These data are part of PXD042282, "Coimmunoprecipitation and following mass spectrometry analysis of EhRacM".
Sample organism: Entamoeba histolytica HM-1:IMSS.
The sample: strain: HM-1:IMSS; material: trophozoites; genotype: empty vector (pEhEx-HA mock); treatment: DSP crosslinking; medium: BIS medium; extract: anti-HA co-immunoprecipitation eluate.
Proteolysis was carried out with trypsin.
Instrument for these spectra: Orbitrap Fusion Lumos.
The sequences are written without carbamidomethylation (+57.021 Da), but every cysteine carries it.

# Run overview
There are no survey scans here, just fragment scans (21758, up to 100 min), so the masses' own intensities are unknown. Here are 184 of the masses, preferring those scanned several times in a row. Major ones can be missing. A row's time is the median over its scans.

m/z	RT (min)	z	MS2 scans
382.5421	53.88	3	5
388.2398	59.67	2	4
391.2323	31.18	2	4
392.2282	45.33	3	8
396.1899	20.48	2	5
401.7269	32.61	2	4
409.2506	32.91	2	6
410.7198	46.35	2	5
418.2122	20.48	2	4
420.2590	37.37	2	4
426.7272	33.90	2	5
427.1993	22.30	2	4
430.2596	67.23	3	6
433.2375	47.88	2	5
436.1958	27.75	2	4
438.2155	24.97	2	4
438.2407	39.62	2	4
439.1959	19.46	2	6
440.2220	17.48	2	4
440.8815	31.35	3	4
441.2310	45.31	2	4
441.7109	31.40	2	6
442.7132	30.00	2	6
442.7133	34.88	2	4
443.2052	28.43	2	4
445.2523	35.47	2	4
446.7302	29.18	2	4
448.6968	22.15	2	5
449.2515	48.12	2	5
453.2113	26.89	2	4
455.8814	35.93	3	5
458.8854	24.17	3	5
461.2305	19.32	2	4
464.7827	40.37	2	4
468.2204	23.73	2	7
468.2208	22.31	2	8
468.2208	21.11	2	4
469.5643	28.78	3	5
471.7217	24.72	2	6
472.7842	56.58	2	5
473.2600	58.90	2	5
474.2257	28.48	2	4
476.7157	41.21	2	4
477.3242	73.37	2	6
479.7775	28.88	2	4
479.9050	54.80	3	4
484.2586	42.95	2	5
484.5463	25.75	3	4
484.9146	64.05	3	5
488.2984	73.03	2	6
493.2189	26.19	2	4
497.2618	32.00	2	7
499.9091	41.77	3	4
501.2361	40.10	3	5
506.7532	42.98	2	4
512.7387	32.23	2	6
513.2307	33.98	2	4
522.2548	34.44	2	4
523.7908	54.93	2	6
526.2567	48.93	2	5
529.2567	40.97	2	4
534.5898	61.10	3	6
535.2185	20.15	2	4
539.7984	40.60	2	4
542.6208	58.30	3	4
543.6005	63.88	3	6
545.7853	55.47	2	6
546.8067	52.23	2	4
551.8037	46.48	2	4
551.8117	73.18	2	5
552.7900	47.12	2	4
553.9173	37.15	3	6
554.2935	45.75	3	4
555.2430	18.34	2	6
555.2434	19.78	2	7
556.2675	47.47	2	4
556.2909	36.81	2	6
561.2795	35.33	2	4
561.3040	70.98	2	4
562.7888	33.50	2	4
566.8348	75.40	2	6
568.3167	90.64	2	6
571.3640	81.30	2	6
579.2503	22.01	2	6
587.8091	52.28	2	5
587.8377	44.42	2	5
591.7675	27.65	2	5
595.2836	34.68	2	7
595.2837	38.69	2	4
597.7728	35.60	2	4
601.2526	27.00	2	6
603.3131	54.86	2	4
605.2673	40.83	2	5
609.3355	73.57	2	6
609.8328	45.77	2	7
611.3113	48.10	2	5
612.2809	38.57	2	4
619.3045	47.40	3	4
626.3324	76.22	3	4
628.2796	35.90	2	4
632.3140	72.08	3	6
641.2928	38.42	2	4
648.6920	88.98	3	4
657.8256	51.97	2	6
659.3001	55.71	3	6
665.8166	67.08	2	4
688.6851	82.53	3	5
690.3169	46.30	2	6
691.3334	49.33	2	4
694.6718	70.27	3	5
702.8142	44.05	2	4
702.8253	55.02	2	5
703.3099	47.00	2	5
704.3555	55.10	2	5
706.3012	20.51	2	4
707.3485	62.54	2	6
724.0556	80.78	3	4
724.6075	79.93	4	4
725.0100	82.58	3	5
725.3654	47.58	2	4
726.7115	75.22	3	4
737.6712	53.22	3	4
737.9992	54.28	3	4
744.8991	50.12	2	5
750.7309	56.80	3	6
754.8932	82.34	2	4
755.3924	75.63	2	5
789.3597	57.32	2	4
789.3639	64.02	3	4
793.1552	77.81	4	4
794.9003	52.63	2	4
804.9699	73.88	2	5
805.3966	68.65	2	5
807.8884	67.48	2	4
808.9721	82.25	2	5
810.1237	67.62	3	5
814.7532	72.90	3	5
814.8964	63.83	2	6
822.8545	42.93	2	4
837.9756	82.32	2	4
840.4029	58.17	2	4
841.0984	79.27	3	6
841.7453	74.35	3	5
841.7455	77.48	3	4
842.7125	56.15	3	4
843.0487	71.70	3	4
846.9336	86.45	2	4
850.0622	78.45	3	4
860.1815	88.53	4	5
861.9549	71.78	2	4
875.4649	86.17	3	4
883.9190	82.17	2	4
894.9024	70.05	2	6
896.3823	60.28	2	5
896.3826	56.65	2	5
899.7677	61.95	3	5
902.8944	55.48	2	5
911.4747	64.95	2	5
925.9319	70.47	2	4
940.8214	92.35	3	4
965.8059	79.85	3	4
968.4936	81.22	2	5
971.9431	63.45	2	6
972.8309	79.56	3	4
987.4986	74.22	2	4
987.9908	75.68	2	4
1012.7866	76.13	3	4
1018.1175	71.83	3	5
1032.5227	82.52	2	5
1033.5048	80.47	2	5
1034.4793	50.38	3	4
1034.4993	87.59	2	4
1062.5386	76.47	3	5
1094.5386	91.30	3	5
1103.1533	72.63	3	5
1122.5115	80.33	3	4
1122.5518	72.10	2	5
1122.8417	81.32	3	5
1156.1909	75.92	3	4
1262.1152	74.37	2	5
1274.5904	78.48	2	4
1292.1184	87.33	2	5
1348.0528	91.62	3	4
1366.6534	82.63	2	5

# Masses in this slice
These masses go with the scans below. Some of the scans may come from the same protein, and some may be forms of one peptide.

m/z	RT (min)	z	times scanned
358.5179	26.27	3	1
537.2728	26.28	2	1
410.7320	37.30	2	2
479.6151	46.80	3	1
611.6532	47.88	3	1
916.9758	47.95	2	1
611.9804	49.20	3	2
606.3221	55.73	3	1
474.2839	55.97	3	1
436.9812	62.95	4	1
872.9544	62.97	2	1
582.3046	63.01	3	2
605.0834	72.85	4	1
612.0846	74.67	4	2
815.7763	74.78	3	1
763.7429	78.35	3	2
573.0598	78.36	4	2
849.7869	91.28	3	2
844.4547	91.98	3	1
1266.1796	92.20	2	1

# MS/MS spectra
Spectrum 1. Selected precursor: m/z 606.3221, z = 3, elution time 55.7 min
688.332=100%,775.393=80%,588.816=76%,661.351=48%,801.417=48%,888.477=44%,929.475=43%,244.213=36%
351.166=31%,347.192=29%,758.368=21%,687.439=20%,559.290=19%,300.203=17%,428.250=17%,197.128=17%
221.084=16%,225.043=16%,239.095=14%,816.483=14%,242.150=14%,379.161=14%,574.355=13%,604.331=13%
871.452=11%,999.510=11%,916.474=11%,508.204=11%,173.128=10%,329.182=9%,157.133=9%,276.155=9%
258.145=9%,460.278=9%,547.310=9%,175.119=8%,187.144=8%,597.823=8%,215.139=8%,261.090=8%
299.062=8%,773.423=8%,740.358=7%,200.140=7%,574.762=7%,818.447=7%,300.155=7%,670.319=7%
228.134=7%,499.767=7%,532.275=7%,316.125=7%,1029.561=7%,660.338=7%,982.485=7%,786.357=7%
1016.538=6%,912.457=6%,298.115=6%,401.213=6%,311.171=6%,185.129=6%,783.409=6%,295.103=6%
Peptide call: KAEVMEIQINGGSIAEK
P(correct): 0.99
Peak identities: 688.332: b6, 775.393: y8, 661.351: y7, 801.417: b7, 888.477: y9, 929.475: b8, 347.192: y3, 758.368: y8-NH3, 559.290: b5, 428.250: b4, 242.150: internal IQ, 604.331: y6, 871.452: y9-NH3, 999.510: y10-NH3, 329.182: b3, 157.133: internal IA-CO, 276.155: y2, 258.145: y2-H2O, 460.278: y4, 547.310: y5, 261.090: internal ME, 773.423: a7, 200.140: b2, 300.155: internal AEV, 670.319: b6-H2O, 228.134: internal IN, 499.767: y10-H2O++, 316.125: internal NGGS, 660.338: a6, 1016.538: y10, 912.457: b8-NH3, 401.213: b7++, 311.171: b3-H2O, 185.129: internal IA, 783.409: b7-H2O

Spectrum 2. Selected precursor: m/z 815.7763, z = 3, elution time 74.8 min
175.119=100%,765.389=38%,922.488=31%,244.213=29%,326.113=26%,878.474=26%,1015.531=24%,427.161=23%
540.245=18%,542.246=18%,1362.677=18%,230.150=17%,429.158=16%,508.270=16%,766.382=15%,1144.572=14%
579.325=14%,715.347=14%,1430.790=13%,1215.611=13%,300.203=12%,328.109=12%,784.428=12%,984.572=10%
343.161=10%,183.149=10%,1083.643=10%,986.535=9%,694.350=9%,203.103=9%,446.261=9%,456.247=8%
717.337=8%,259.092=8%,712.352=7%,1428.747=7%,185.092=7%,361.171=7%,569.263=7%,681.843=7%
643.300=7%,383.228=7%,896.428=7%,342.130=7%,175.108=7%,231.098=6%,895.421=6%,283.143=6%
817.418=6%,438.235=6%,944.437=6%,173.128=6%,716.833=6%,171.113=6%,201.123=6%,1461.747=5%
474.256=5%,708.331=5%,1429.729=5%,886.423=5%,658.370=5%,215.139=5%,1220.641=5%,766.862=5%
Peptide call: TTTGLKPITAVFAEHIADEFKR
P(correct): 0.99
Peak identities: 175.119: y1, 765.389: y6, 922.488: y16++, 878.474: y7, 1015.531: y8, 1362.677: y11, 508.270: y8++, 1144.572: y9, 579.325: y4, 1430.790: b14, 1215.611: y10, 784.428: b15++, 984.572: b10, 343.161: b4-H2O, 1083.643: b11, 986.535: y17++, 694.350: y5, 203.103: b2, 446.261: a5, 456.247: b5-H2O, 185.092: b2-H2O, 361.171: b4, 681.843: y11++, 383.228: internal PITA, 175.108: a2, 817.418: y14++, 171.113: internal GL, 1461.747: y12, 474.256: b5, 215.139: internal IT

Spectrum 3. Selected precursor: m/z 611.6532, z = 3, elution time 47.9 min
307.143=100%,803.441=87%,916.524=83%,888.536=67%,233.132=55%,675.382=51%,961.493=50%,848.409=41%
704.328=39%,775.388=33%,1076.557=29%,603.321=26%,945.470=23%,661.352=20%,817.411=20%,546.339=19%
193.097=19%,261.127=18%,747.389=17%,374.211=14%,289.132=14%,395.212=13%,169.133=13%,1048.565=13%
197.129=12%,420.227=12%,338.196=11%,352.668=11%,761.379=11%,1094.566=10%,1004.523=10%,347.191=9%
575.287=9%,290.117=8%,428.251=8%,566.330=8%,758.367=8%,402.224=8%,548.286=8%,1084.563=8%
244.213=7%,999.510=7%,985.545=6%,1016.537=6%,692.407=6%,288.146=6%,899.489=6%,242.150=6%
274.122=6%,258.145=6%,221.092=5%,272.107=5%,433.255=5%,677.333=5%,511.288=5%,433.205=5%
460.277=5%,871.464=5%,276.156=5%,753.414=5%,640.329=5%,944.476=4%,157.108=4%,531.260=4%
Compared with scan 1, the neutral mass is about 15.99 Da heavier. The peaks in common include that scan's b4, y2, y3, y4, y7, y8 and y10. Moved by the same mass: scan 1's b5 to 575.287, b6 to 704.328, b7 to 817.411, b8 to 945.470.
Peptide call: KAEVM[+15.9949]EIQINGGSIAEK
P(correct): 0.99
Peak identities: 704.328: b6, 775.388: y8, 945.470: b8, 661.352: y7, 817.411: b7, 352.668: b6++, 347.191: y3, 575.287: b5, 428.251: b4, 758.367: y8-NH3, 999.510: y10-NH3, 1016.537: y10, 288.146: b5++, 258.145: y2-H2O, 511.288: b5-CH4SO, 460.277: y4, 276.156: y2, 753.414: b7-CH4SO, 640.329: b6-CH4SO
Likely co-fragmented peptide: RLYLEQICK/2 at m/z 611.84, with 307.143: y2, 420.227: y3, 433.255: b3, 546.339: b4, 548.286: y4, 675.382: b5, 677.333: y5, 803.441: b6, 916.524: b7, 1076.557: b8

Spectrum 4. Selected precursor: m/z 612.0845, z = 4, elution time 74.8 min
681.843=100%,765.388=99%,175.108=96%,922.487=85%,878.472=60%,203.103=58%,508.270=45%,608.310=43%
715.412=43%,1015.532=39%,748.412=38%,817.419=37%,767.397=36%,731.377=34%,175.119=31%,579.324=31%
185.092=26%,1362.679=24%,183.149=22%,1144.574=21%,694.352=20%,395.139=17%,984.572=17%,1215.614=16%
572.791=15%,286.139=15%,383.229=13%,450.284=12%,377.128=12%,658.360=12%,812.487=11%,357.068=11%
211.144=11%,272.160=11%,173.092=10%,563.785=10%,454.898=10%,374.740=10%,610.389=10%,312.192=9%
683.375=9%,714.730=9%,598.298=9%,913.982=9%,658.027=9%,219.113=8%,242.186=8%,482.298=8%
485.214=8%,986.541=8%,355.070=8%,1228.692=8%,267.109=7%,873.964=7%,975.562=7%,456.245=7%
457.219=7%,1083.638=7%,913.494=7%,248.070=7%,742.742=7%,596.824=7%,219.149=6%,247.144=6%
The same neutral mass as scan 2, in a different charge state and at about the same time. The peaks in common include scan 2's y8++, y9, y10, y11, y11++, y14++, y16++ and y17++.
Peptide call: TTTGLKPITAVFAEHIADEFKR
P(correct): 0.99
Peak identities: 681.843: y11++, 765.388: y6, 175.108: a2, 922.487: y16++, 878.472: y7, 203.103: b2, 508.270: y8++, 608.310: y10++, 1015.532: y8, 748.412: y20+++, 817.419: y14++, 731.377: y12++, 175.119: y1, 579.324: y4, 185.092: b2-H2O, 1362.679: y11, 183.149: internal PI-CO, 1144.574: y9, 694.352: y5, 984.572: b10, 1215.614: y10, 572.791: y9++, 286.139: b3-H2O, 383.229: internal PITA, 450.284: y3, 658.360: y17+++ M+1, 812.487: b8, 211.144: internal PI, 272.160: internal TGL, 173.092: internal TA, 563.785: y9-H2O++, 454.898: y11+++, 312.192: internal PIT, 714.730: y19+++, 913.982: y16-NH3++, 658.027: y17+++, 219.113: internal FA, 242.186: internal LK, 482.298: internal PITAV, 485.214: internal FAEH, 986.541: y17++, 267.109: internal EH, 873.964: y15++, 456.245: b5-H2O, 1083.638: b11, 219.149: internal VF-CO, 247.144: internal VF

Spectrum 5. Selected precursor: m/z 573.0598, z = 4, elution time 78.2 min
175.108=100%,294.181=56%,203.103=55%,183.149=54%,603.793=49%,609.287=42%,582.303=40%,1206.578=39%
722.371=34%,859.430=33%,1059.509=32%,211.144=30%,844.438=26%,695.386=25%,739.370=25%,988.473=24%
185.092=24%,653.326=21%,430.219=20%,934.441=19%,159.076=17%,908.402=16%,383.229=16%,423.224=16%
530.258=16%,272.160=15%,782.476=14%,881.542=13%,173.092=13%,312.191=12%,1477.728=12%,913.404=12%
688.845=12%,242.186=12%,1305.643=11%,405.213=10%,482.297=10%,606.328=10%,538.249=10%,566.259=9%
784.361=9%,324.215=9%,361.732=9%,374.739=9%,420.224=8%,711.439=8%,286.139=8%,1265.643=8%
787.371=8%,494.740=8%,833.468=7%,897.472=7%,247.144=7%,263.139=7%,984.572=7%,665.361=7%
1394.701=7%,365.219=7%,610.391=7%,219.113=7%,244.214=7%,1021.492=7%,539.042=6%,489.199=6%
Compared with scan 2, the neutral mass is about 156.10 Da lighter. Recurring here: scan 2's b2 and b10. Moved by the same mass: scan 2's y4 to 423.224 (y3 here), y5 to 538.249 (y4 here), y6 to 609.287 (y5 here), y7 to 722.371 (y6 here), y8 to 859.430 (y7 here).
Peptide call: TTTGLKPITAVFAEHIADEFK
P(correct): 0.99
Peak identities: 175.108: a2, 294.181: y2, 203.103: b2, 183.149: internal PI-CO, 603.793: y10++, 609.287: y5, 1206.578: y10, 722.371: y6, 859.430: y7, 1059.509: y9, 211.144: internal PI, 844.438: y15++, 739.370: y13++, 988.473: y8, 185.092: b2-H2O, 653.326: y11++, 430.219: y7++, 159.076: internal TG, 383.229: internal PITA, 423.224: y3, 530.258: y9++, 272.160: internal TGL, 173.092: internal TA, 312.191: internal PIT, 1477.728: y13, 688.845: y12++, 242.186: internal LK, 1305.643: y11, 405.213: y3-H2O, 482.297: internal PITAV, 538.249: y4, 286.139: b3-H2O, 494.740: y8++, 247.144: internal VF, 984.572: b10, 219.113: internal FA

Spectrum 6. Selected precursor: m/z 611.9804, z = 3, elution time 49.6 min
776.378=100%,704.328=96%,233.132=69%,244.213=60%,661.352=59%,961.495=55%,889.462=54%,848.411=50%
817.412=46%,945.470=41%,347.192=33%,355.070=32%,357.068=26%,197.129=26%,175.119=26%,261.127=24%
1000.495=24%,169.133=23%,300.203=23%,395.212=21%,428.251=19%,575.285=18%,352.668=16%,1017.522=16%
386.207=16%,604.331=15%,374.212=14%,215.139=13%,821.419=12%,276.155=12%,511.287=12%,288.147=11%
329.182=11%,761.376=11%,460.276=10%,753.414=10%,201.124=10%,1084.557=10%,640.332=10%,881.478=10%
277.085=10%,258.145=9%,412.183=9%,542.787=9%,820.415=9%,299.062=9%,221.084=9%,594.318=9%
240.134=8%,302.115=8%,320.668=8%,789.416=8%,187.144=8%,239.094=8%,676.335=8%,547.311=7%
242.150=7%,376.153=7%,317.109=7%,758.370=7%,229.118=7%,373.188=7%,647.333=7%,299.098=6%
Compared with scan 3, the neutral mass is about 0.98 Da heavier. The peaks in common include that scan's b6, b6++, b7, b8, y2, y3, y4 and y7. Shifted by that mass: scan 3's y8 to 776.378, y10 to 1017.522.
Peptide call: KAEVM[+15.9949]EIQIN[+0.9840]GGSIAEK
P(correct): 0.99
Peak identities: 776.378: y8, 704.328: b6, 661.352: y7, 889.462: y9, 817.412: b7, 945.470: b8, 347.192: y3, 1000.495: y10-NH3, 428.251: b4, 575.285: b5, 352.668: b6++, 1017.522: y10, 604.331: y6, 276.155: y2, 511.287: b5-CH4SO, 288.147: b5++, 329.182: b3, 460.276: y4, 753.414: b7-CH4SO, 201.124: internal SI, 640.332: b6-CH4SO, 881.478: b8-CH4SO, 277.085: internal M[+15.9949]E, 258.145: y2-H2O, 789.416: a7, 676.335: a6, 547.311: y5, 242.150: internal IQ, 376.153: internal EVM[+15.9949], 317.109: internal N[+0.9840]GGS, 758.370: y8-H2O, 229.118: internal EV

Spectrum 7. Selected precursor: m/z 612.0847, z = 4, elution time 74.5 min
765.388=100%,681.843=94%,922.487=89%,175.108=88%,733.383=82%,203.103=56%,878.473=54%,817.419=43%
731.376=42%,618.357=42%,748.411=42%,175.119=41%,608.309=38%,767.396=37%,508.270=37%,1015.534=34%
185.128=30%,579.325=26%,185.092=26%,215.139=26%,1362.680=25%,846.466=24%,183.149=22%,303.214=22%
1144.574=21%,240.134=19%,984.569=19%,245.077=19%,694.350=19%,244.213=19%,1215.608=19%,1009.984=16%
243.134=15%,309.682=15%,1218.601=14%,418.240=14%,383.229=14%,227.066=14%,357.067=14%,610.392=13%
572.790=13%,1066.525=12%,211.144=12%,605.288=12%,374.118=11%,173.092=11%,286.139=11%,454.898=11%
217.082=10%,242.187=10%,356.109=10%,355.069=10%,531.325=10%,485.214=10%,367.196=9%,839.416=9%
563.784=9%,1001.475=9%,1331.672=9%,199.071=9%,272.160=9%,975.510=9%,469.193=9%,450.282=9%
Same precursor as scan 4 and at about the same time. Recurring here: scan 4's y10++, y11, y11++, y11+++, y12++, y14++, y16++ and y20+++.
Peptide call: TTTGLKPITAVFAEHIADEFKR
P(correct): 0.99
Peak identities: 765.388: y6, 681.843: y11++, 922.487: y16++, 175.108: a2, 203.103: b2, 878.473: y7, 817.419: y14++, 731.376: y12++, 748.411: y20+++, 175.119: y1, 608.309: y10++, 508.270: y8++, 1015.534: y8, 185.128: internal IA, 579.325: y4, 185.092: b2-H2O, 215.139: internal IT, 1362.680: y11, 183.149: internal PI-CO, 303.214: y2, 1144.574: y9, 984.569: b10, 245.077: internal DE, 694.350: y5, 1215.608: y10, 383.229: internal PITA, 227.066: internal DE-H2O, 572.790: y9++, 211.144: internal PI, 173.092: internal TA, 286.139: b3-H2O, 454.898: y11+++, 217.082: internal DE-CO, 242.187: internal LK, 485.214: internal FAEH, 563.784: y9-H2O++, 272.160: internal TGL, 450.282: y3

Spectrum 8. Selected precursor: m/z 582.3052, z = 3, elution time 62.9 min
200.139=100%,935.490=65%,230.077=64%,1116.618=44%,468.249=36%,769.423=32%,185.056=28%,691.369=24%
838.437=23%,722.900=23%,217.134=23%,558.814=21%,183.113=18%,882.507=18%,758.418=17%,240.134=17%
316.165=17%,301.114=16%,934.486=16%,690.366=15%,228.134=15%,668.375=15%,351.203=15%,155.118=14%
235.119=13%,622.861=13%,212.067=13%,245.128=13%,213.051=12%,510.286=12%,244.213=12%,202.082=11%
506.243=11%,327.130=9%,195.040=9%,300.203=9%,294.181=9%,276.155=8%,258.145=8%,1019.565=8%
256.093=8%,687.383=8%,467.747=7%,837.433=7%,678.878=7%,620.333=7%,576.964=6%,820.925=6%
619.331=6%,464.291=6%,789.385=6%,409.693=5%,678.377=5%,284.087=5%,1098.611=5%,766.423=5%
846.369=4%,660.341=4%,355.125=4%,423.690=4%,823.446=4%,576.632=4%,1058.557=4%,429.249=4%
Peptide call: DNAAEKPHLTGFLGFK
P(correct): 0.99
Peak identities: 230.077: b2, 1116.618: y10, 769.423: y7, 722.900: y13++, 558.814: y10++, 882.507: y8, 758.418: y14++, 240.134: internal EK-H2O, 301.114: b3, 668.375: y6, 351.203: y3, 235.119: internal PH, 622.861: y11++, 212.067: b2-H2O, 213.051: b2-NH3, 510.286: y9++, 202.082: a2, 294.181: y2, 258.145: internal EK, 1019.565: y9, 687.383: y12++, 678.878: y12-H2O++ M+1, 576.964: parent-NH3+++ M+1, 464.291: y4, 678.377: y12-H2O++, 284.087: b3-NH3, 1098.611: y10-H2O, 846.369: b8-NH3, 355.125: b4-NH3, 423.690: b8-NH3++, 576.632: parent-NH3+++
Likely co-fragmented peptide: NLPFAITEEK/2 at m/z 581.31, with 228.134: b2, 276.155: y2, 506.243: y4, 619.331: y5, 690.366: y6, 837.433: y7, 934.486: y8

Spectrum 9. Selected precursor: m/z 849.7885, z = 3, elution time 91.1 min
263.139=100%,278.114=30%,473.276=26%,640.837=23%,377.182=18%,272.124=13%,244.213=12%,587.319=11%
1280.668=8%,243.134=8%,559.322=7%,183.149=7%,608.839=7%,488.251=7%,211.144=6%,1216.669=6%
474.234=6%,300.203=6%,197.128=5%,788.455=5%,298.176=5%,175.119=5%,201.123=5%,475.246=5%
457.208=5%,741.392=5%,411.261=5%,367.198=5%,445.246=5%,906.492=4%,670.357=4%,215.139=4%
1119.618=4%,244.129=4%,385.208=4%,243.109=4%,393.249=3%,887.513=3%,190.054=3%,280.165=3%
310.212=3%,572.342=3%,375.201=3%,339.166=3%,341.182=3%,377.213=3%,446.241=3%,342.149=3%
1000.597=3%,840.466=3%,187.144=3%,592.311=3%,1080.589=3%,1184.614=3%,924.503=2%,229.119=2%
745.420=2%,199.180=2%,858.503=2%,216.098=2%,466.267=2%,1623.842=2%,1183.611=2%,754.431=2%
Peptide call: DGVLEPVTIIETPPM[+15.9949]VVAGFVGYK
P(correct): 0.90
Peak identities: 640.837: y12++, 272.124: b3, 1280.668: y12, 608.839: y12-CH4SO++, 1216.669: y23++, 741.392: y7, 367.198: y3, 906.492: b9-H2O, 670.357: y6, 1119.618: y11-CH4SO, 244.129: a3, 385.208: b4, 840.466: y8, 592.311: y11++, 1184.614: y11 M+1, 924.503: b9, 466.267: y4, 1623.842: y15, 1183.611: y11

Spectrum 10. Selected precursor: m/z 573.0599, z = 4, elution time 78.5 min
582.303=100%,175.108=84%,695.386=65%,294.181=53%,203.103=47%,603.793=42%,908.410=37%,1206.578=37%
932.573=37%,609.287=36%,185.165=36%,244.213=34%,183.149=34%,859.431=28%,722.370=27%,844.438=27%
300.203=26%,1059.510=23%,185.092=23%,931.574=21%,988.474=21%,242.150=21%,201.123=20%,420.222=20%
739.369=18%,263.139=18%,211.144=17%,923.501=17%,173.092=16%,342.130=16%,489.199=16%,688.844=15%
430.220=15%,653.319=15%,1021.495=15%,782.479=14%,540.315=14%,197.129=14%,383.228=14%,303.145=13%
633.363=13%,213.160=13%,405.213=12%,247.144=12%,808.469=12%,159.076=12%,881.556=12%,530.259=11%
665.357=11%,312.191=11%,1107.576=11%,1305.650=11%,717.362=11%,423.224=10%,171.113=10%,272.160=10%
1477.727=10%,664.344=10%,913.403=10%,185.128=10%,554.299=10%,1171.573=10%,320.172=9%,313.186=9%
The same precursor as scan 5 and at about the same time. Recurring here: that scan's y9++, y10, y10++, y11, y12++, y13, y13++ and y15++.
Peptide call: TTTGLKPITAVFAEHIADEFK
P(correct): 0.99
Peak identities: 175.108: a2, 294.181: y2, 203.103: b2, 603.793: y10++, 1206.578: y10, 609.287: y5, 183.149: internal PI-CO, 859.431: y7, 722.370: y6, 844.438: y15++, 1059.510: y9, 185.092: b2-H2O, 988.474: y8, 739.369: y13++, 211.144: internal PI, 173.092: internal TA, 688.844: y12++, 430.220: y7++, 383.228: internal PITA, 405.213: y3-H2O, 247.144: internal VF, 159.076: internal TG, 530.259: y9++, 312.191: internal PIT, 1305.650: y11, 423.224: y3, 171.113: internal GL, 272.160: internal TGL, 1477.727: y13, 185.128: internal IA

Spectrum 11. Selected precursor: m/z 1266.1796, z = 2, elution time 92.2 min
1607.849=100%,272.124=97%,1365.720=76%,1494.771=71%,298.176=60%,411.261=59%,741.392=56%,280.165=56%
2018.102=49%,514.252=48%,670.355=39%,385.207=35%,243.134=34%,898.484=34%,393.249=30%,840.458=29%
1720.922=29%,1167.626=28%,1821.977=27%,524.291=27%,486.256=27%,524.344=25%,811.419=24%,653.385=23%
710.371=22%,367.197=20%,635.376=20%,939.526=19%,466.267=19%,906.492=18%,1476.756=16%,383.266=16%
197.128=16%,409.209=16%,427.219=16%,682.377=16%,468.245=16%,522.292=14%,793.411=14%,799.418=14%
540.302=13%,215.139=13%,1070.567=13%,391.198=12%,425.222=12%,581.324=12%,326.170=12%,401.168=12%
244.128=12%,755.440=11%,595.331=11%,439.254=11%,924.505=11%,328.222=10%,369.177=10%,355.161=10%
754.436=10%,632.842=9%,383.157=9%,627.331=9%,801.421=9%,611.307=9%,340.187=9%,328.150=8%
Relative to scan 9, this peptide measures about 16.00 Da lighter. Recurring here: that scan's b3, b4, b9, y3, y4, y6, y7 and y8. Shifted by that mass, divided by the ion's charge: that scan's y11 to 1167.626, y12++ to 632.842, y15 to 1607.849.
Peptide call: DGVLEPVTIIETPPMVVAGFVGYK
P(correct): 0.99
Peak identities: 1607.849: y15, 272.124: b3, 1365.720: y13, 1494.771: y14, 298.176: internal PVT, 411.261: internal PVTI, 741.392: y7, 280.165: internal PVT-H2O, 2018.102: y19, 514.252: b5, 670.355: y6, 385.207: b4, 243.134: internal LE, 840.458: y8, 1720.922: y16, 1167.626: y11, 1821.977: y17, 524.291: internal PPMVV, 486.256: a5, 524.344: internal PVTII, 811.419: b8, 653.385: internal PVTIIE, 710.371: b7, 367.197: y3, 939.526: y9, 466.267: y4, 906.492: b9-H2O, 1476.756: y14-H2O, 197.128: internal PV, 427.219: internal EPVT, 682.377: a7, 793.411: b8-H2O, 215.139: internal TI, 1070.567: y10, 425.222: internal PPMV, 326.170: internal EPV, 244.128: a3, 595.331: internal PPMVVA, 439.254: internal VLEP, 924.505: b9, 328.222: internal TII, 632.842: y12++, 611.307: b6, 340.187: internal LEP, 328.150: internal ETP

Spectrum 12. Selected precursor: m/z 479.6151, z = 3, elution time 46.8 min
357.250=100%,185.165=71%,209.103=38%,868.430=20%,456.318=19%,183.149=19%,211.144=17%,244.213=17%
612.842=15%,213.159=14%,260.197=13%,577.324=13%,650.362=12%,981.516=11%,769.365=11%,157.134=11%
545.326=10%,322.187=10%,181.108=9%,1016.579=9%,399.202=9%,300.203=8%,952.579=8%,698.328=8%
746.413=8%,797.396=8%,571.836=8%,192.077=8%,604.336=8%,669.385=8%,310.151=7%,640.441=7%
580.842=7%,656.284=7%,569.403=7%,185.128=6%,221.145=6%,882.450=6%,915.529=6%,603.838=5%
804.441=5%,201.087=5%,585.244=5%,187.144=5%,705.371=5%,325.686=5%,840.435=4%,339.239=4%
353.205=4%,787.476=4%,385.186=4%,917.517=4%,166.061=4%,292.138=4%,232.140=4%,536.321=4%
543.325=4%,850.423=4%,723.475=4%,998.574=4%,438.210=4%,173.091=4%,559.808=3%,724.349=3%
Peptide call: VIAHTQM[+15.9949]ALVPLK
P(correct): 0.99
Peak identities: 357.250: y3, 185.165: a2, 209.103: internal AH, 868.430: b8, 456.318: y4, 183.149: internal PL-CO, 211.144: internal PL, 612.842: y11++, 213.159: b2, 260.197: y2, 577.324: y10++, 650.362: b6, 981.516: b9, 157.134: internal IA-CO, 545.326: y10-CH4SO++, 322.187: internal IAH, 181.108: internal AH-CO, 1016.579: y9, 399.202: b7++, 952.579: y9-CH4SO, 797.396: b7, 604.336: y11-H2O++ M+1, 669.385: y12++, 310.151: internal AHT, 640.441: y6, 580.842: y11-CH4SO++, 569.403: y5, 185.128: internal IA, 915.529: y8, 603.838: y11-H2O++, 804.441: b8-CH4SO, 325.686: b6++, 840.435: a8, 339.239: y3-H2O, 787.476: y7, 917.517: b9-CH4SO, 292.138: internal AHT-H2O, 850.423: b8-H2O, 723.475: y7-CH4SO, 998.574: y9-H2O, 438.210: internal AHTQ

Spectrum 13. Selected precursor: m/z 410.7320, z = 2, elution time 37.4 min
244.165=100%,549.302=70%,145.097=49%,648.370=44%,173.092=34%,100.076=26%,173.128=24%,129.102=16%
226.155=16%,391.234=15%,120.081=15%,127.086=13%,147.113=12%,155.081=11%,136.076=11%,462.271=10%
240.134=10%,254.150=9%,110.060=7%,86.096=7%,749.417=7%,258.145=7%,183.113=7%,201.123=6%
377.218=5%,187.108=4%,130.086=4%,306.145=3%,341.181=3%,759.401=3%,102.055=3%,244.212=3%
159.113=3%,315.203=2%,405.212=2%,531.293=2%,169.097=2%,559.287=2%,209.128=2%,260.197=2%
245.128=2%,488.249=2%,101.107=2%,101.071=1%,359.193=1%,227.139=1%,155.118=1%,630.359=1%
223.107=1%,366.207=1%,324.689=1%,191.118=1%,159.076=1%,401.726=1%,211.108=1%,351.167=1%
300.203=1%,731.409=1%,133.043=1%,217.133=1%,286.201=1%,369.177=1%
Peptide call: ATVSAFPK
P(correct): 0.99
Peak identities: 244.165: y2, 549.302: y5, 145.097: a2, 648.370: y6, 173.092: b2, 173.128: internal TV-CO, 129.102: y1-H2O, 226.155: y2-H2O, 391.234: y3, 120.081: immonium F, 147.113: y1, 155.081: b2-H2O, 462.271: y4, 240.134: internal VSA-H2O, 254.150: b3-H2O, 749.417: y7, 258.145: internal VSA, 183.113: internal TV-H2O, 201.123: internal TV, 187.108: internal VS, 130.086: y1-NH3, 306.145: internal SAF, 341.181: b4-H2O, 159.113: internal VS-CO, 405.212: internal VSAF, 531.293: y5-H2O, 169.097: internal VS-H2O, 559.287: b6-H2O, 245.128: internal FP, 101.107: immonium K, 359.193: b4, 227.139: y2-NH3, 630.359: y6-H2O, 366.207: y7-H2O++, 324.689: y6++, 159.076: internal SA, 401.726: parent-H2O++, 731.409: y7-H2O, 217.133: internal FP-CO

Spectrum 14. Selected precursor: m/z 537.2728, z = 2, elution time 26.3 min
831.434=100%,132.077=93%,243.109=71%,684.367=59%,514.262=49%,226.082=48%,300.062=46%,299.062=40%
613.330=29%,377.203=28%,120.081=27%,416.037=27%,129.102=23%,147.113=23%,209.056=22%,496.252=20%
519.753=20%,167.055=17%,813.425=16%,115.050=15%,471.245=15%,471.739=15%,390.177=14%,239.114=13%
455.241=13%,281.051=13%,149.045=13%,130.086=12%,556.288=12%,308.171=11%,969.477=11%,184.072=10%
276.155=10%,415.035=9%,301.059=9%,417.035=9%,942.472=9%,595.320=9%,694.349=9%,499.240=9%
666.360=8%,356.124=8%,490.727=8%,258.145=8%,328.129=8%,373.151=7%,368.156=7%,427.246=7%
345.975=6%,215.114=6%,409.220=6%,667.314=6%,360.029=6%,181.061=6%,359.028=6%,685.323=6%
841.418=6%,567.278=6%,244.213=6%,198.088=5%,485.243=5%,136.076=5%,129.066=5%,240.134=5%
Peptide call: NQFAVHTEK
P(correct): 0.99
Peak identities: 831.434: y7, 243.109: b2, 684.367: y6, 514.262: y4, 226.082: b2-NH3, 613.330: y5, 377.203: y3, 120.081: immonium F, 129.102: y1-H2O, 147.113: y1, 496.252: y4-H2O, 813.425: y7-H2O, 471.245: y8-H2O++, 471.739: y8-NH3++, 390.177: b3, 239.114: internal HT, 455.241: internal FAVH, 130.086: y1-NH3, 308.171: internal AVH, 276.155: y2, 942.472: y8-NH3, 595.320: y5-H2O, 666.360: y6-H2O, 258.145: y2-H2O, 373.151: b3-NH3, 368.156: internal HTE, 215.114: a2, 409.220: internal AVHT

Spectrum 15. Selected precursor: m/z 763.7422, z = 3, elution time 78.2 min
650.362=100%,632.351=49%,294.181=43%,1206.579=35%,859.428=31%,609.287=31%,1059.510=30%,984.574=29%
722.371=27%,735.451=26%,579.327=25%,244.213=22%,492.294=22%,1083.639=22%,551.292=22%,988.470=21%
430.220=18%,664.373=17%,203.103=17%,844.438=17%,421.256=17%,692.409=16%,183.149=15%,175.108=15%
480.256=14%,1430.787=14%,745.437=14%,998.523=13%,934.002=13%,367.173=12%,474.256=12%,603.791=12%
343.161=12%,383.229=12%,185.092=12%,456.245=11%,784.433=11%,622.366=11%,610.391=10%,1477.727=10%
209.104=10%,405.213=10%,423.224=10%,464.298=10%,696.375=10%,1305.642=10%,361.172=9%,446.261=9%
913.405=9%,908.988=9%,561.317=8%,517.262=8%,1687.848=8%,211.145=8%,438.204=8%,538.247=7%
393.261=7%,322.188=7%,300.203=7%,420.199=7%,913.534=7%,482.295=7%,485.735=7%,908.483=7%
The same neutral mass as scan 5, in a different charge state and at about the same time. Shared peaks include that scan's y7++, y8, y9, y10, y10++, y11, y13 and y15++.
Peptide call: TTTGLKPITAVFAEHIADEFK
P(correct): 0.99
Peak identities: 294.181: y2, 1206.579: y10, 859.428: y7, 609.287: y5, 1059.510: y9, 984.574: b10, 722.371: y6, 1083.639: b11, 988.470: y8, 430.220: y7++, 203.103: b2, 844.438: y15++, 183.149: internal PI-CO, 175.108: a2, 1430.787: b14, 998.523: b19++, 934.002: b18++, 474.256: b5, 603.791: y10++, 343.161: b4-H2O, 383.229: internal PITA, 185.092: b2-H2O, 456.245: b5-H2O, 784.433: b15++, 1477.727: y13, 405.213: y3-H2O, 423.224: y3, 696.375: y19+++, 1305.642: y11, 361.172: b4, 446.261: a5, 908.988: y16++ M+1, 211.145: internal PI, 538.247: y4, 322.188: internal HIA, 913.534: b9, 482.295: internal PITAV, 485.735: y8-H2O++, 908.483: y16++

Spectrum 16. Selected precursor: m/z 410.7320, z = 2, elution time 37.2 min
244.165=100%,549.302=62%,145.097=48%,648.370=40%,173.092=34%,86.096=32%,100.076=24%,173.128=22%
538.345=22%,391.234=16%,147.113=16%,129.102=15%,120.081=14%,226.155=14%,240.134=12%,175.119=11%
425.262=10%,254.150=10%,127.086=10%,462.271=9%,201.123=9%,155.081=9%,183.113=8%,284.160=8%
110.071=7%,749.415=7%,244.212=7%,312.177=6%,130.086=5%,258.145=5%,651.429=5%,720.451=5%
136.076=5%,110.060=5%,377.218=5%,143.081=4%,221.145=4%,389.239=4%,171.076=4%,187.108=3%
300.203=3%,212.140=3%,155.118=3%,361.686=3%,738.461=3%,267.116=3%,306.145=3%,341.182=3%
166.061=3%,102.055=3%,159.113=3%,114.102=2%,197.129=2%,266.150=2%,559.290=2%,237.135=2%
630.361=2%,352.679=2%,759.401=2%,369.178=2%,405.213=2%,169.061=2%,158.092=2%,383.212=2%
Same precursor as scan 13 and at about the same time. Shared peaks include that scan's b2, y1, y2, y3, y4, y5, y6 and y7.
Peptide call: ATVSAFPK
P(correct): 0.99
Peak identities: 244.165: y2, 549.302: y5, 145.097: a2, 648.370: y6, 173.092: b2, 173.128: internal TV-CO, 391.234: y3, 147.113: y1, 129.102: y1-H2O, 120.081: immonium F, 226.155: y2-H2O, 240.134: internal VSA-H2O, 254.150: b3-H2O, 462.271: y4, 201.123: internal TV, 155.081: b2-H2O, 183.113: internal TV-H2O, 749.415: y7, 130.086: y1-NH3, 258.145: internal VSA, 187.108: internal VS, 306.145: internal SAF, 341.182: b4-H2O, 159.113: internal VS-CO, 266.150: y5-H2O++, 559.290: b6-H2O, 630.361: y6-H2O, 405.213: internal VSAF

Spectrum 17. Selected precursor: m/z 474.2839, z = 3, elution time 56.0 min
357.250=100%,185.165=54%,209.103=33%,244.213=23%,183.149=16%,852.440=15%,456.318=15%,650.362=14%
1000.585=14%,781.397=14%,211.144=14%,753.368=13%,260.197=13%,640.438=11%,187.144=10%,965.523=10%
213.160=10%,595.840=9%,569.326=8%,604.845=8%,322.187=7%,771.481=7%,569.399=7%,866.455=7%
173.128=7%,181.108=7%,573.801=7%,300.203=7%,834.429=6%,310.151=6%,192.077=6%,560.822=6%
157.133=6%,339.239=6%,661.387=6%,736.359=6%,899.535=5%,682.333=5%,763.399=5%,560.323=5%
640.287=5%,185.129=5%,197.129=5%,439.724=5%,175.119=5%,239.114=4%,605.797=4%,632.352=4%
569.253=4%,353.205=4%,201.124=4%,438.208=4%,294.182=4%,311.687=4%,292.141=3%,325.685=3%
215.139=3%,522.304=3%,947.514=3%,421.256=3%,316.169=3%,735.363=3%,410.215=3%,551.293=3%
Relative to scan 12, the neutral mass is about 15.99 Da lighter. Shared peaks include scan 12's b2, b6, b6++, y2, y3, y4, y5 and y6. Shifted by that mass: that scan's b7 to 781.397, b8 to 852.440, b9 to 965.523, y7 to 771.481, y8 to 899.535.
Peptide call: VIAHTQMALVPLK
P(correct): 0.99
Peak identities: 357.250: y3, 185.165: a2, 209.103: internal AH, 183.149: internal PL-CO, 852.440: b8, 456.318: y4, 650.362: b6, 1000.585: y9, 781.397: b7, 211.144: internal PL, 260.197: y2, 640.438: y6, 965.523: b9, 213.160: b2, 595.840: y11-H2O++, 569.326: y10++, 604.845: y11++, 322.187: internal IAH, 771.481: y7, 569.399: y5, 181.108: internal AH-CO, 834.429: b8-H2O, 310.151: internal AHT, 560.822: y10-H2O++ M+1, 157.133: internal IA-CO, 339.239: y3-H2O, 661.387: y12++, 899.535: y8, 763.399: b7-H2O, 560.323: y10-H2O++, 185.129: internal IA, 197.129: internal VP, 239.114: internal HT, 632.352: b6-H2O, 438.208: internal AHTQ, 292.141: internal AHT-H2O, 325.685: b6++, 522.304: b5, 947.514: b9-H2O, 421.256: b4, 316.169: internal MAL

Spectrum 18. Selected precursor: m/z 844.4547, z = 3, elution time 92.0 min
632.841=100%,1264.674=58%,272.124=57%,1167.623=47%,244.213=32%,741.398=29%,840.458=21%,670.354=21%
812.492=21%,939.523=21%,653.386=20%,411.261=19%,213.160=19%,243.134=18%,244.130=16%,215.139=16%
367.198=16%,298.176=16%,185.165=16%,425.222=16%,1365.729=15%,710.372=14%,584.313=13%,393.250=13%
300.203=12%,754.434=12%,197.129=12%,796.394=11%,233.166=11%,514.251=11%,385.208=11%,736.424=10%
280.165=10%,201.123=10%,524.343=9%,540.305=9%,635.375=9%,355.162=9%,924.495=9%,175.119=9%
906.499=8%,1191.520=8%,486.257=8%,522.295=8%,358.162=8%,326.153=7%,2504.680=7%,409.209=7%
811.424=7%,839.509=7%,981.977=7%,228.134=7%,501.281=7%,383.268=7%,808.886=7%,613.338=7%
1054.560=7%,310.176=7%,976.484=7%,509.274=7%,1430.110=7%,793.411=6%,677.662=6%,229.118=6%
Same neutral mass as scan 11, at another charge and at about the same time. Shared peaks include scan 11's y3, y6, y7, y8, y9, y11, y12++ and y13.
Peptide call: DGVLEPVTIIETPPMVVAGFVGYK
P(correct): 0.99
Peak identities: 632.841: y12++, 1264.674: y12, 272.124: b3, 1167.623: y11, 741.398: y7, 840.458: y8, 670.354: y6, 939.523: y9, 653.386: internal PVTIIE, 411.261: internal PVTI, 213.160: internal VL, 243.134: internal LE, 244.130: a3, 215.139: internal TI, 367.198: y3, 298.176: internal PVT, 185.165: internal VL-CO, 425.222: internal PPMV, 1365.729: y13, 710.372: b7, 584.313: y11++, 197.129: internal PV, 514.251: b5, 385.208: b4, 280.165: internal PVT-H2O, 201.123: internal VT, 524.343: internal PVTII, 924.495: b9, 906.499: b9-H2O, 486.257: a5, 326.153: internal PPM, 811.424: b8, 228.134: internal VAG, 613.338: y5, 310.176: y2, 793.411: b8-H2O

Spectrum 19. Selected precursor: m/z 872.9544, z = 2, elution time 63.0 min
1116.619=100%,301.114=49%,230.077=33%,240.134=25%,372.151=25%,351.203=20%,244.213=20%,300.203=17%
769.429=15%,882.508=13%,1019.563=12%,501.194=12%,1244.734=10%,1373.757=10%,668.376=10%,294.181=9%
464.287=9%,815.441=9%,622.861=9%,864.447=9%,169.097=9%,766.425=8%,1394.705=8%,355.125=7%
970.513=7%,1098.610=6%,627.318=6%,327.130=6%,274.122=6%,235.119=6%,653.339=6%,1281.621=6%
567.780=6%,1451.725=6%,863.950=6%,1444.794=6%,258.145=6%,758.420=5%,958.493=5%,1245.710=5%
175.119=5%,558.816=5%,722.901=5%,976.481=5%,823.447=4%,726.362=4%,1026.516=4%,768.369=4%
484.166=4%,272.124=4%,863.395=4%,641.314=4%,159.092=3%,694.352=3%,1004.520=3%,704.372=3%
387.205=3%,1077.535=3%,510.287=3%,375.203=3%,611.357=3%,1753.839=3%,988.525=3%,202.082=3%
Same neutral mass as scan 8, at another charge and at about the same time. Recurring here: that scan's y8, y9, y9++, y10, y10++, y11++, y13++ and y14++.
Peptide call: DNAAEKPHLTGFLGFK
P(correct): 0.99
Peak identities: 1116.619: y10, 301.114: b3, 230.077: b2, 240.134: internal EK-H2O, 372.151: b4, 351.203: y3, 769.429: y7, 882.508: y8, 1019.563: y9, 501.194: b5, 1373.757: y12, 668.376: y6, 294.181: y2, 464.287: y4, 815.441: y15++, 622.861: y11++, 864.447: parent-NH3++, 1394.705: b13, 355.125: b4-NH3, 1098.610: y10-H2O, 235.119: internal PH, 653.339: internal PHLTGF, 1281.621: b12, 567.780: b11++, 1451.725: b14, 863.950: parent-H2O++, 1444.794: y13, 258.145: internal EK, 758.420: y14++, 558.816: y10++, 722.901: y13++, 976.481: b9, 726.362: b14++, 484.166: b5-NH3, 272.124: internal AAE, 863.395: b8, 641.314: b12++, 1077.535: b10, 510.287: y9++, 375.203: internal GFLG, 611.357: y5, 202.082: a2

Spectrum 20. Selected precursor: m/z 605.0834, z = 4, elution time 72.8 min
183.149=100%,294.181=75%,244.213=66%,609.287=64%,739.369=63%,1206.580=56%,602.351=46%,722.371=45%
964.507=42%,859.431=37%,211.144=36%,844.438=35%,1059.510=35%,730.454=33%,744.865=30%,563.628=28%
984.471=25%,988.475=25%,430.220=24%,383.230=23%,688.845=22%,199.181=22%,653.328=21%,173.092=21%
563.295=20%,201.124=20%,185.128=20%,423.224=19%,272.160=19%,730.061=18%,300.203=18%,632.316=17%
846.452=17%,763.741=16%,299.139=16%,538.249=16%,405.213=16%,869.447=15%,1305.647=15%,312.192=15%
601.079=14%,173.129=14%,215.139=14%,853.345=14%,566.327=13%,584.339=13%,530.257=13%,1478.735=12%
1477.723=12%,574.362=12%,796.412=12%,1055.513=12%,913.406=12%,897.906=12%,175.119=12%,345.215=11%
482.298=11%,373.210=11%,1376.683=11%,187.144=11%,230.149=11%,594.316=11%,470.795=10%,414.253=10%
Compared with scan 10, the neutral mass is about 128.09 Da heavier. Shared peaks include scan 10's y9, y9++, y10, y11, y12++, y13, y13++ and y15++.
Peptide call: KTTTGLKPITAVFAEHIADEFK
P(correct): 0.99
Peak identities: 183.149: internal PI-CO, 294.181: y2, 609.287: y5, 739.369: y13++, 1206.580: y10, 602.351: b6, 722.371: y6, 859.431: y7, 211.144: internal PI, 844.438: y15++, 1059.510: y9, 563.628: y15+++ M+1, 988.475: y8, 430.220: y7++, 383.230: internal PITA, 688.845: y12++, 653.328: y11++, 173.092: internal TA, 563.295: y15+++, 185.128: internal IA, 423.224: y3, 272.160: internal TGL, 730.061: y20+++, 763.741: y21+++, 538.249: y4, 405.213: y3-H2O, 1305.647: y11, 312.192: internal PIT, 215.139: internal IT, 584.339: b6-H2O, 530.257: y9++, 1478.735: y13 M+1, 1477.723: y13, 482.298: internal PITAV, 373.210: internal TTGL, 1376.683: y12, 187.144: internal IT-CO, 230.149: b2, 470.795: b9++, 414.253: b8++

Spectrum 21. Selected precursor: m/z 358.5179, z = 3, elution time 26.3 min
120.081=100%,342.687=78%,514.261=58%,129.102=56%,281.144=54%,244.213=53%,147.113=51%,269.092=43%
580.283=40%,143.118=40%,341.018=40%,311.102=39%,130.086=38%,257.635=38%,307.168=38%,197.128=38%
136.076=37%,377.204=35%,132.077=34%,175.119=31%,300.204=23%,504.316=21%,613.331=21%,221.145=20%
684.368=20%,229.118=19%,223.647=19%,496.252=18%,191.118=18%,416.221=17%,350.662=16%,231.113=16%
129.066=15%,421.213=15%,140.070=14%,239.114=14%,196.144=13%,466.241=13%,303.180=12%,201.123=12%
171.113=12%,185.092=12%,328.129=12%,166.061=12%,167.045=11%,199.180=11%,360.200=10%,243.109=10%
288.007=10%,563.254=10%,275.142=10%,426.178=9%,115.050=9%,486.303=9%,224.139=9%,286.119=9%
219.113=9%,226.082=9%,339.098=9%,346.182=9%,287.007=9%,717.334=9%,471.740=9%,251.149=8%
Same neutral mass as scan 14, in a different charge state and at about the same time. The peaks in common include scan 14's b2, y1, y3, y4, y5 and y6.
Peptide call: NQFAVHTEK
P(correct): 0.99
Peak identities: 120.081: immonium F, 342.687: y6++, 514.261: y4, 129.102: y1-H2O, 147.113: y1, 130.086: y1-NH3, 257.635: y4++, 307.168: y5++, 377.204: y3, 613.331: y5, 684.368: y6, 496.252: y4-H2O, 416.221: y7++, 243.109: b2, 226.082: b2-NH3, 471.740: y8-NH3++

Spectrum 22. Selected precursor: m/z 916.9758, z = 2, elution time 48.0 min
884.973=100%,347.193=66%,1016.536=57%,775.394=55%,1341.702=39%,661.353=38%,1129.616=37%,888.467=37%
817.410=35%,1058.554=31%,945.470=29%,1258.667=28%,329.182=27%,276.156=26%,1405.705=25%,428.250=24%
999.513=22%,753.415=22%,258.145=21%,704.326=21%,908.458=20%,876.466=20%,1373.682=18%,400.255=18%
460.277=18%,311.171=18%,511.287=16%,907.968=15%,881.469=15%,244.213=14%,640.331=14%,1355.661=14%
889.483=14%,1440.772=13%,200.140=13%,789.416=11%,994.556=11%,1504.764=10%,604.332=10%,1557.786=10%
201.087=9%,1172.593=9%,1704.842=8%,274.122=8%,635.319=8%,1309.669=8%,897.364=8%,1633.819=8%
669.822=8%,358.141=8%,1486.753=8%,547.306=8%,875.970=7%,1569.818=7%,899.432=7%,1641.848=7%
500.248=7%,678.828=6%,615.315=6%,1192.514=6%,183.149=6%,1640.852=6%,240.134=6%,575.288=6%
The same neutral mass as scan 3, in a different charge state and at about the same time. Recurring here: that scan's b7, b8, y2, y3, y4, y7, y8 and y10.
Peptide call: KAEVM[+15.9949]EIQINGGSIAEK
P(correct): 0.99
Peak identities: 884.973: parent-CH4SO++, 347.193: y3, 1016.536: y10, 775.394: y8, 1341.702: y13-CH4SO, 661.353: y7, 1129.616: y11, 888.467: y9, 817.410: b7, 1058.554: b9, 945.470: b8, 1258.667: y12, 329.182: b3, 276.156: y2, 1405.705: y13, 428.250: b4, 999.513: y10-NH3, 753.415: b7-CH4SO, 258.145: y2-H2O, 704.326: b6, 908.458: parent-NH3++, 1373.682: b13, 400.255: a4, 460.277: y4, 311.171: b3-H2O, 511.287: b5-CH4SO, 907.968: parent-H2O++, 881.469: b8-CH4SO, 640.331: b6-CH4SO, 1355.661: b13-H2O, 1440.772: y14-CH4SO, 200.140: b2, 789.416: a7, 994.556: b9-CH4SO, 1504.764: y14, 604.332: y6, 1557.786: b15, 201.087: internal AE, 1172.593: b10, 1704.842: y16, 635.319: b12-NH3++, 1309.669: b13-CH4SO, 1633.819: y15, 1486.753: b14, 547.306: y5, 1569.818: y15-CH4SO, 1641.848: y16-CH4SO M+1, 678.828: b13-NH3++, 615.315: b11++, 1640.852: y16-CH4SO, 575.288: b5

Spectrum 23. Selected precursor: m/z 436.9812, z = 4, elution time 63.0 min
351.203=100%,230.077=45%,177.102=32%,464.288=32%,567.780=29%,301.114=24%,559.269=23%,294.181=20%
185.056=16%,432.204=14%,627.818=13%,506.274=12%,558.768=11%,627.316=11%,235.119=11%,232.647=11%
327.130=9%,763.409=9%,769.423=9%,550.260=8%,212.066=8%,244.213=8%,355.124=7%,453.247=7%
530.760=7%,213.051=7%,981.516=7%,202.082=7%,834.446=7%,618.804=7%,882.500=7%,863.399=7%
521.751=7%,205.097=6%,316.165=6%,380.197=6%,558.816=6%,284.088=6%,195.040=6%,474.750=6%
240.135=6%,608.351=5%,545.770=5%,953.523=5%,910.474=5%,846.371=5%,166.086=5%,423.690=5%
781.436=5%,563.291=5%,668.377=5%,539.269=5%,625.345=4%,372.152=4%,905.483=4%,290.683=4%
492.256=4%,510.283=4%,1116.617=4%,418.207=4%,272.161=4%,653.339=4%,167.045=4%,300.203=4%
The same neutral mass as scan 19, at another charge and at about the same time. Recurring here: that scan's y3, y4, y6, y7, y8, y9++, y10 and y10++.
Peptide call: DNAAEKPHLTGFLGFK
P(correct): 0.99
Peak identities: 351.203: y3, 230.077: b2, 177.102: internal GF-CO, 464.288: y4, 567.780: b11++, 301.114: b3, 559.269: b11-NH3++, 294.181: y2, 432.204: b8++, 506.274: internal PHLTG, 235.119: internal PH, 232.647: y4++, 769.423: y7, 212.066: b2-H2O, 355.124: b4-NH3, 530.760: b10-NH3++, 213.051: b2-NH3, 202.082: a2, 882.500: y8, 863.399: b8, 205.097: internal GF, 558.816: y10++, 284.088: b3-NH3, 846.371: b8-NH3, 423.690: b8-NH3++, 668.377: y6, 539.269: b10++, 372.152: b4, 492.256: internal EKPH, 510.283: y9++, 1116.617: y10, 272.161: internal LTG, 653.339: internal PHLTGF

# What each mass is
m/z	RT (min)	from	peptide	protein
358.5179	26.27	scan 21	NQFAVHTEK	60S ribosomal protein L3, putative (C4LW09)
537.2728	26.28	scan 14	NQFAVHTEK	60S ribosomal protein L3, putative (C4LW09)
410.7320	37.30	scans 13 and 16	ATVSAFPK	60S ribosomal protein L3, putative (C4LW09)
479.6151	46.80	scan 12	VIAHTQM[+15.9949]ALVPLK	60S ribosomal protein L3, putative (C4LW09)
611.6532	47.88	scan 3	KAEVM[+15.9949]EIQINGGSIAEK	60S ribosomal protein L3, putative (C4LW09)
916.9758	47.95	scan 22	KAEVM[+15.9949]EIQINGGSIAEK	60S ribosomal protein L3, putative (C4LW09)
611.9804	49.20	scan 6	KAEVM[+15.9949]EIQIN[+0.9840]GGSIAEK	60S ribosomal protein L3, putative (C4LW09)
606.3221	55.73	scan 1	KAEVMEIQINGGSIAEK	60S ribosomal protein L3, putative (C4LW09)
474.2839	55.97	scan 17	VIAHTQMALVPLK	60S ribosomal protein L3, putative (C4LW09)
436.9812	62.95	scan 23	DNAAEKPHLTGFLGFK	60S ribosomal protein L3, putative (C4LW09)
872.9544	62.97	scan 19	DNAAEKPHLTGFLGFK	60S ribosomal protein L3, putative (C4LW09)
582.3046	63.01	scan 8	DNAAEKPHLTGFLGFK	60S ribosomal protein L3, putative (C4LW09)
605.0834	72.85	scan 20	KTTTGLKPITAVFAEHIADEFK	60S ribosomal protein L3, putative (C4LW09)
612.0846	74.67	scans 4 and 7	TTTGLKPITAVFAEHIADEFKR	60S ribosomal protein L3, putative (C4LW09)
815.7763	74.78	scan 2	TTTGLKPITAVFAEHIADEFKR	60S ribosomal protein L3, putative (C4LW09)
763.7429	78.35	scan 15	TTTGLKPITAVFAEHIADEFK	60S ribosomal protein L3, putative (C4LW09)
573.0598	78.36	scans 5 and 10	TTTGLKPITAVFAEHIADEFK	60S ribosomal protein L3, putative (C4LW09)
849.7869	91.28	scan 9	DGVLEPVTIIETPPM[+15.9949]VVAGFVGYK	60S ribosomal protein L3, putative (C4LW09)
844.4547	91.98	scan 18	DGVLEPVTIIETPPMVVAGFVGYK	60S ribosomal protein L3, putative (C4LW09)
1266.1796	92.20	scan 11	DGVLEPVTIIETPPMVVAGFVGYK	60S ribosomal protein L3, putative (C4LW09)

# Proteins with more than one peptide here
- Scans 1, 2, 3, 4, 5, 6, 7, 8, 9, 10, 11, 12, 13, 14, 15, 16, 17, 18, 19, 20, 21, 22 and 23: 9 peptides of 60S ribosomal protein L3, putative (EHI_005890, C4LW09). These scans cover residues 27-50, 70-116, 128-136, 162-174 and 177-193 of its 402 residues.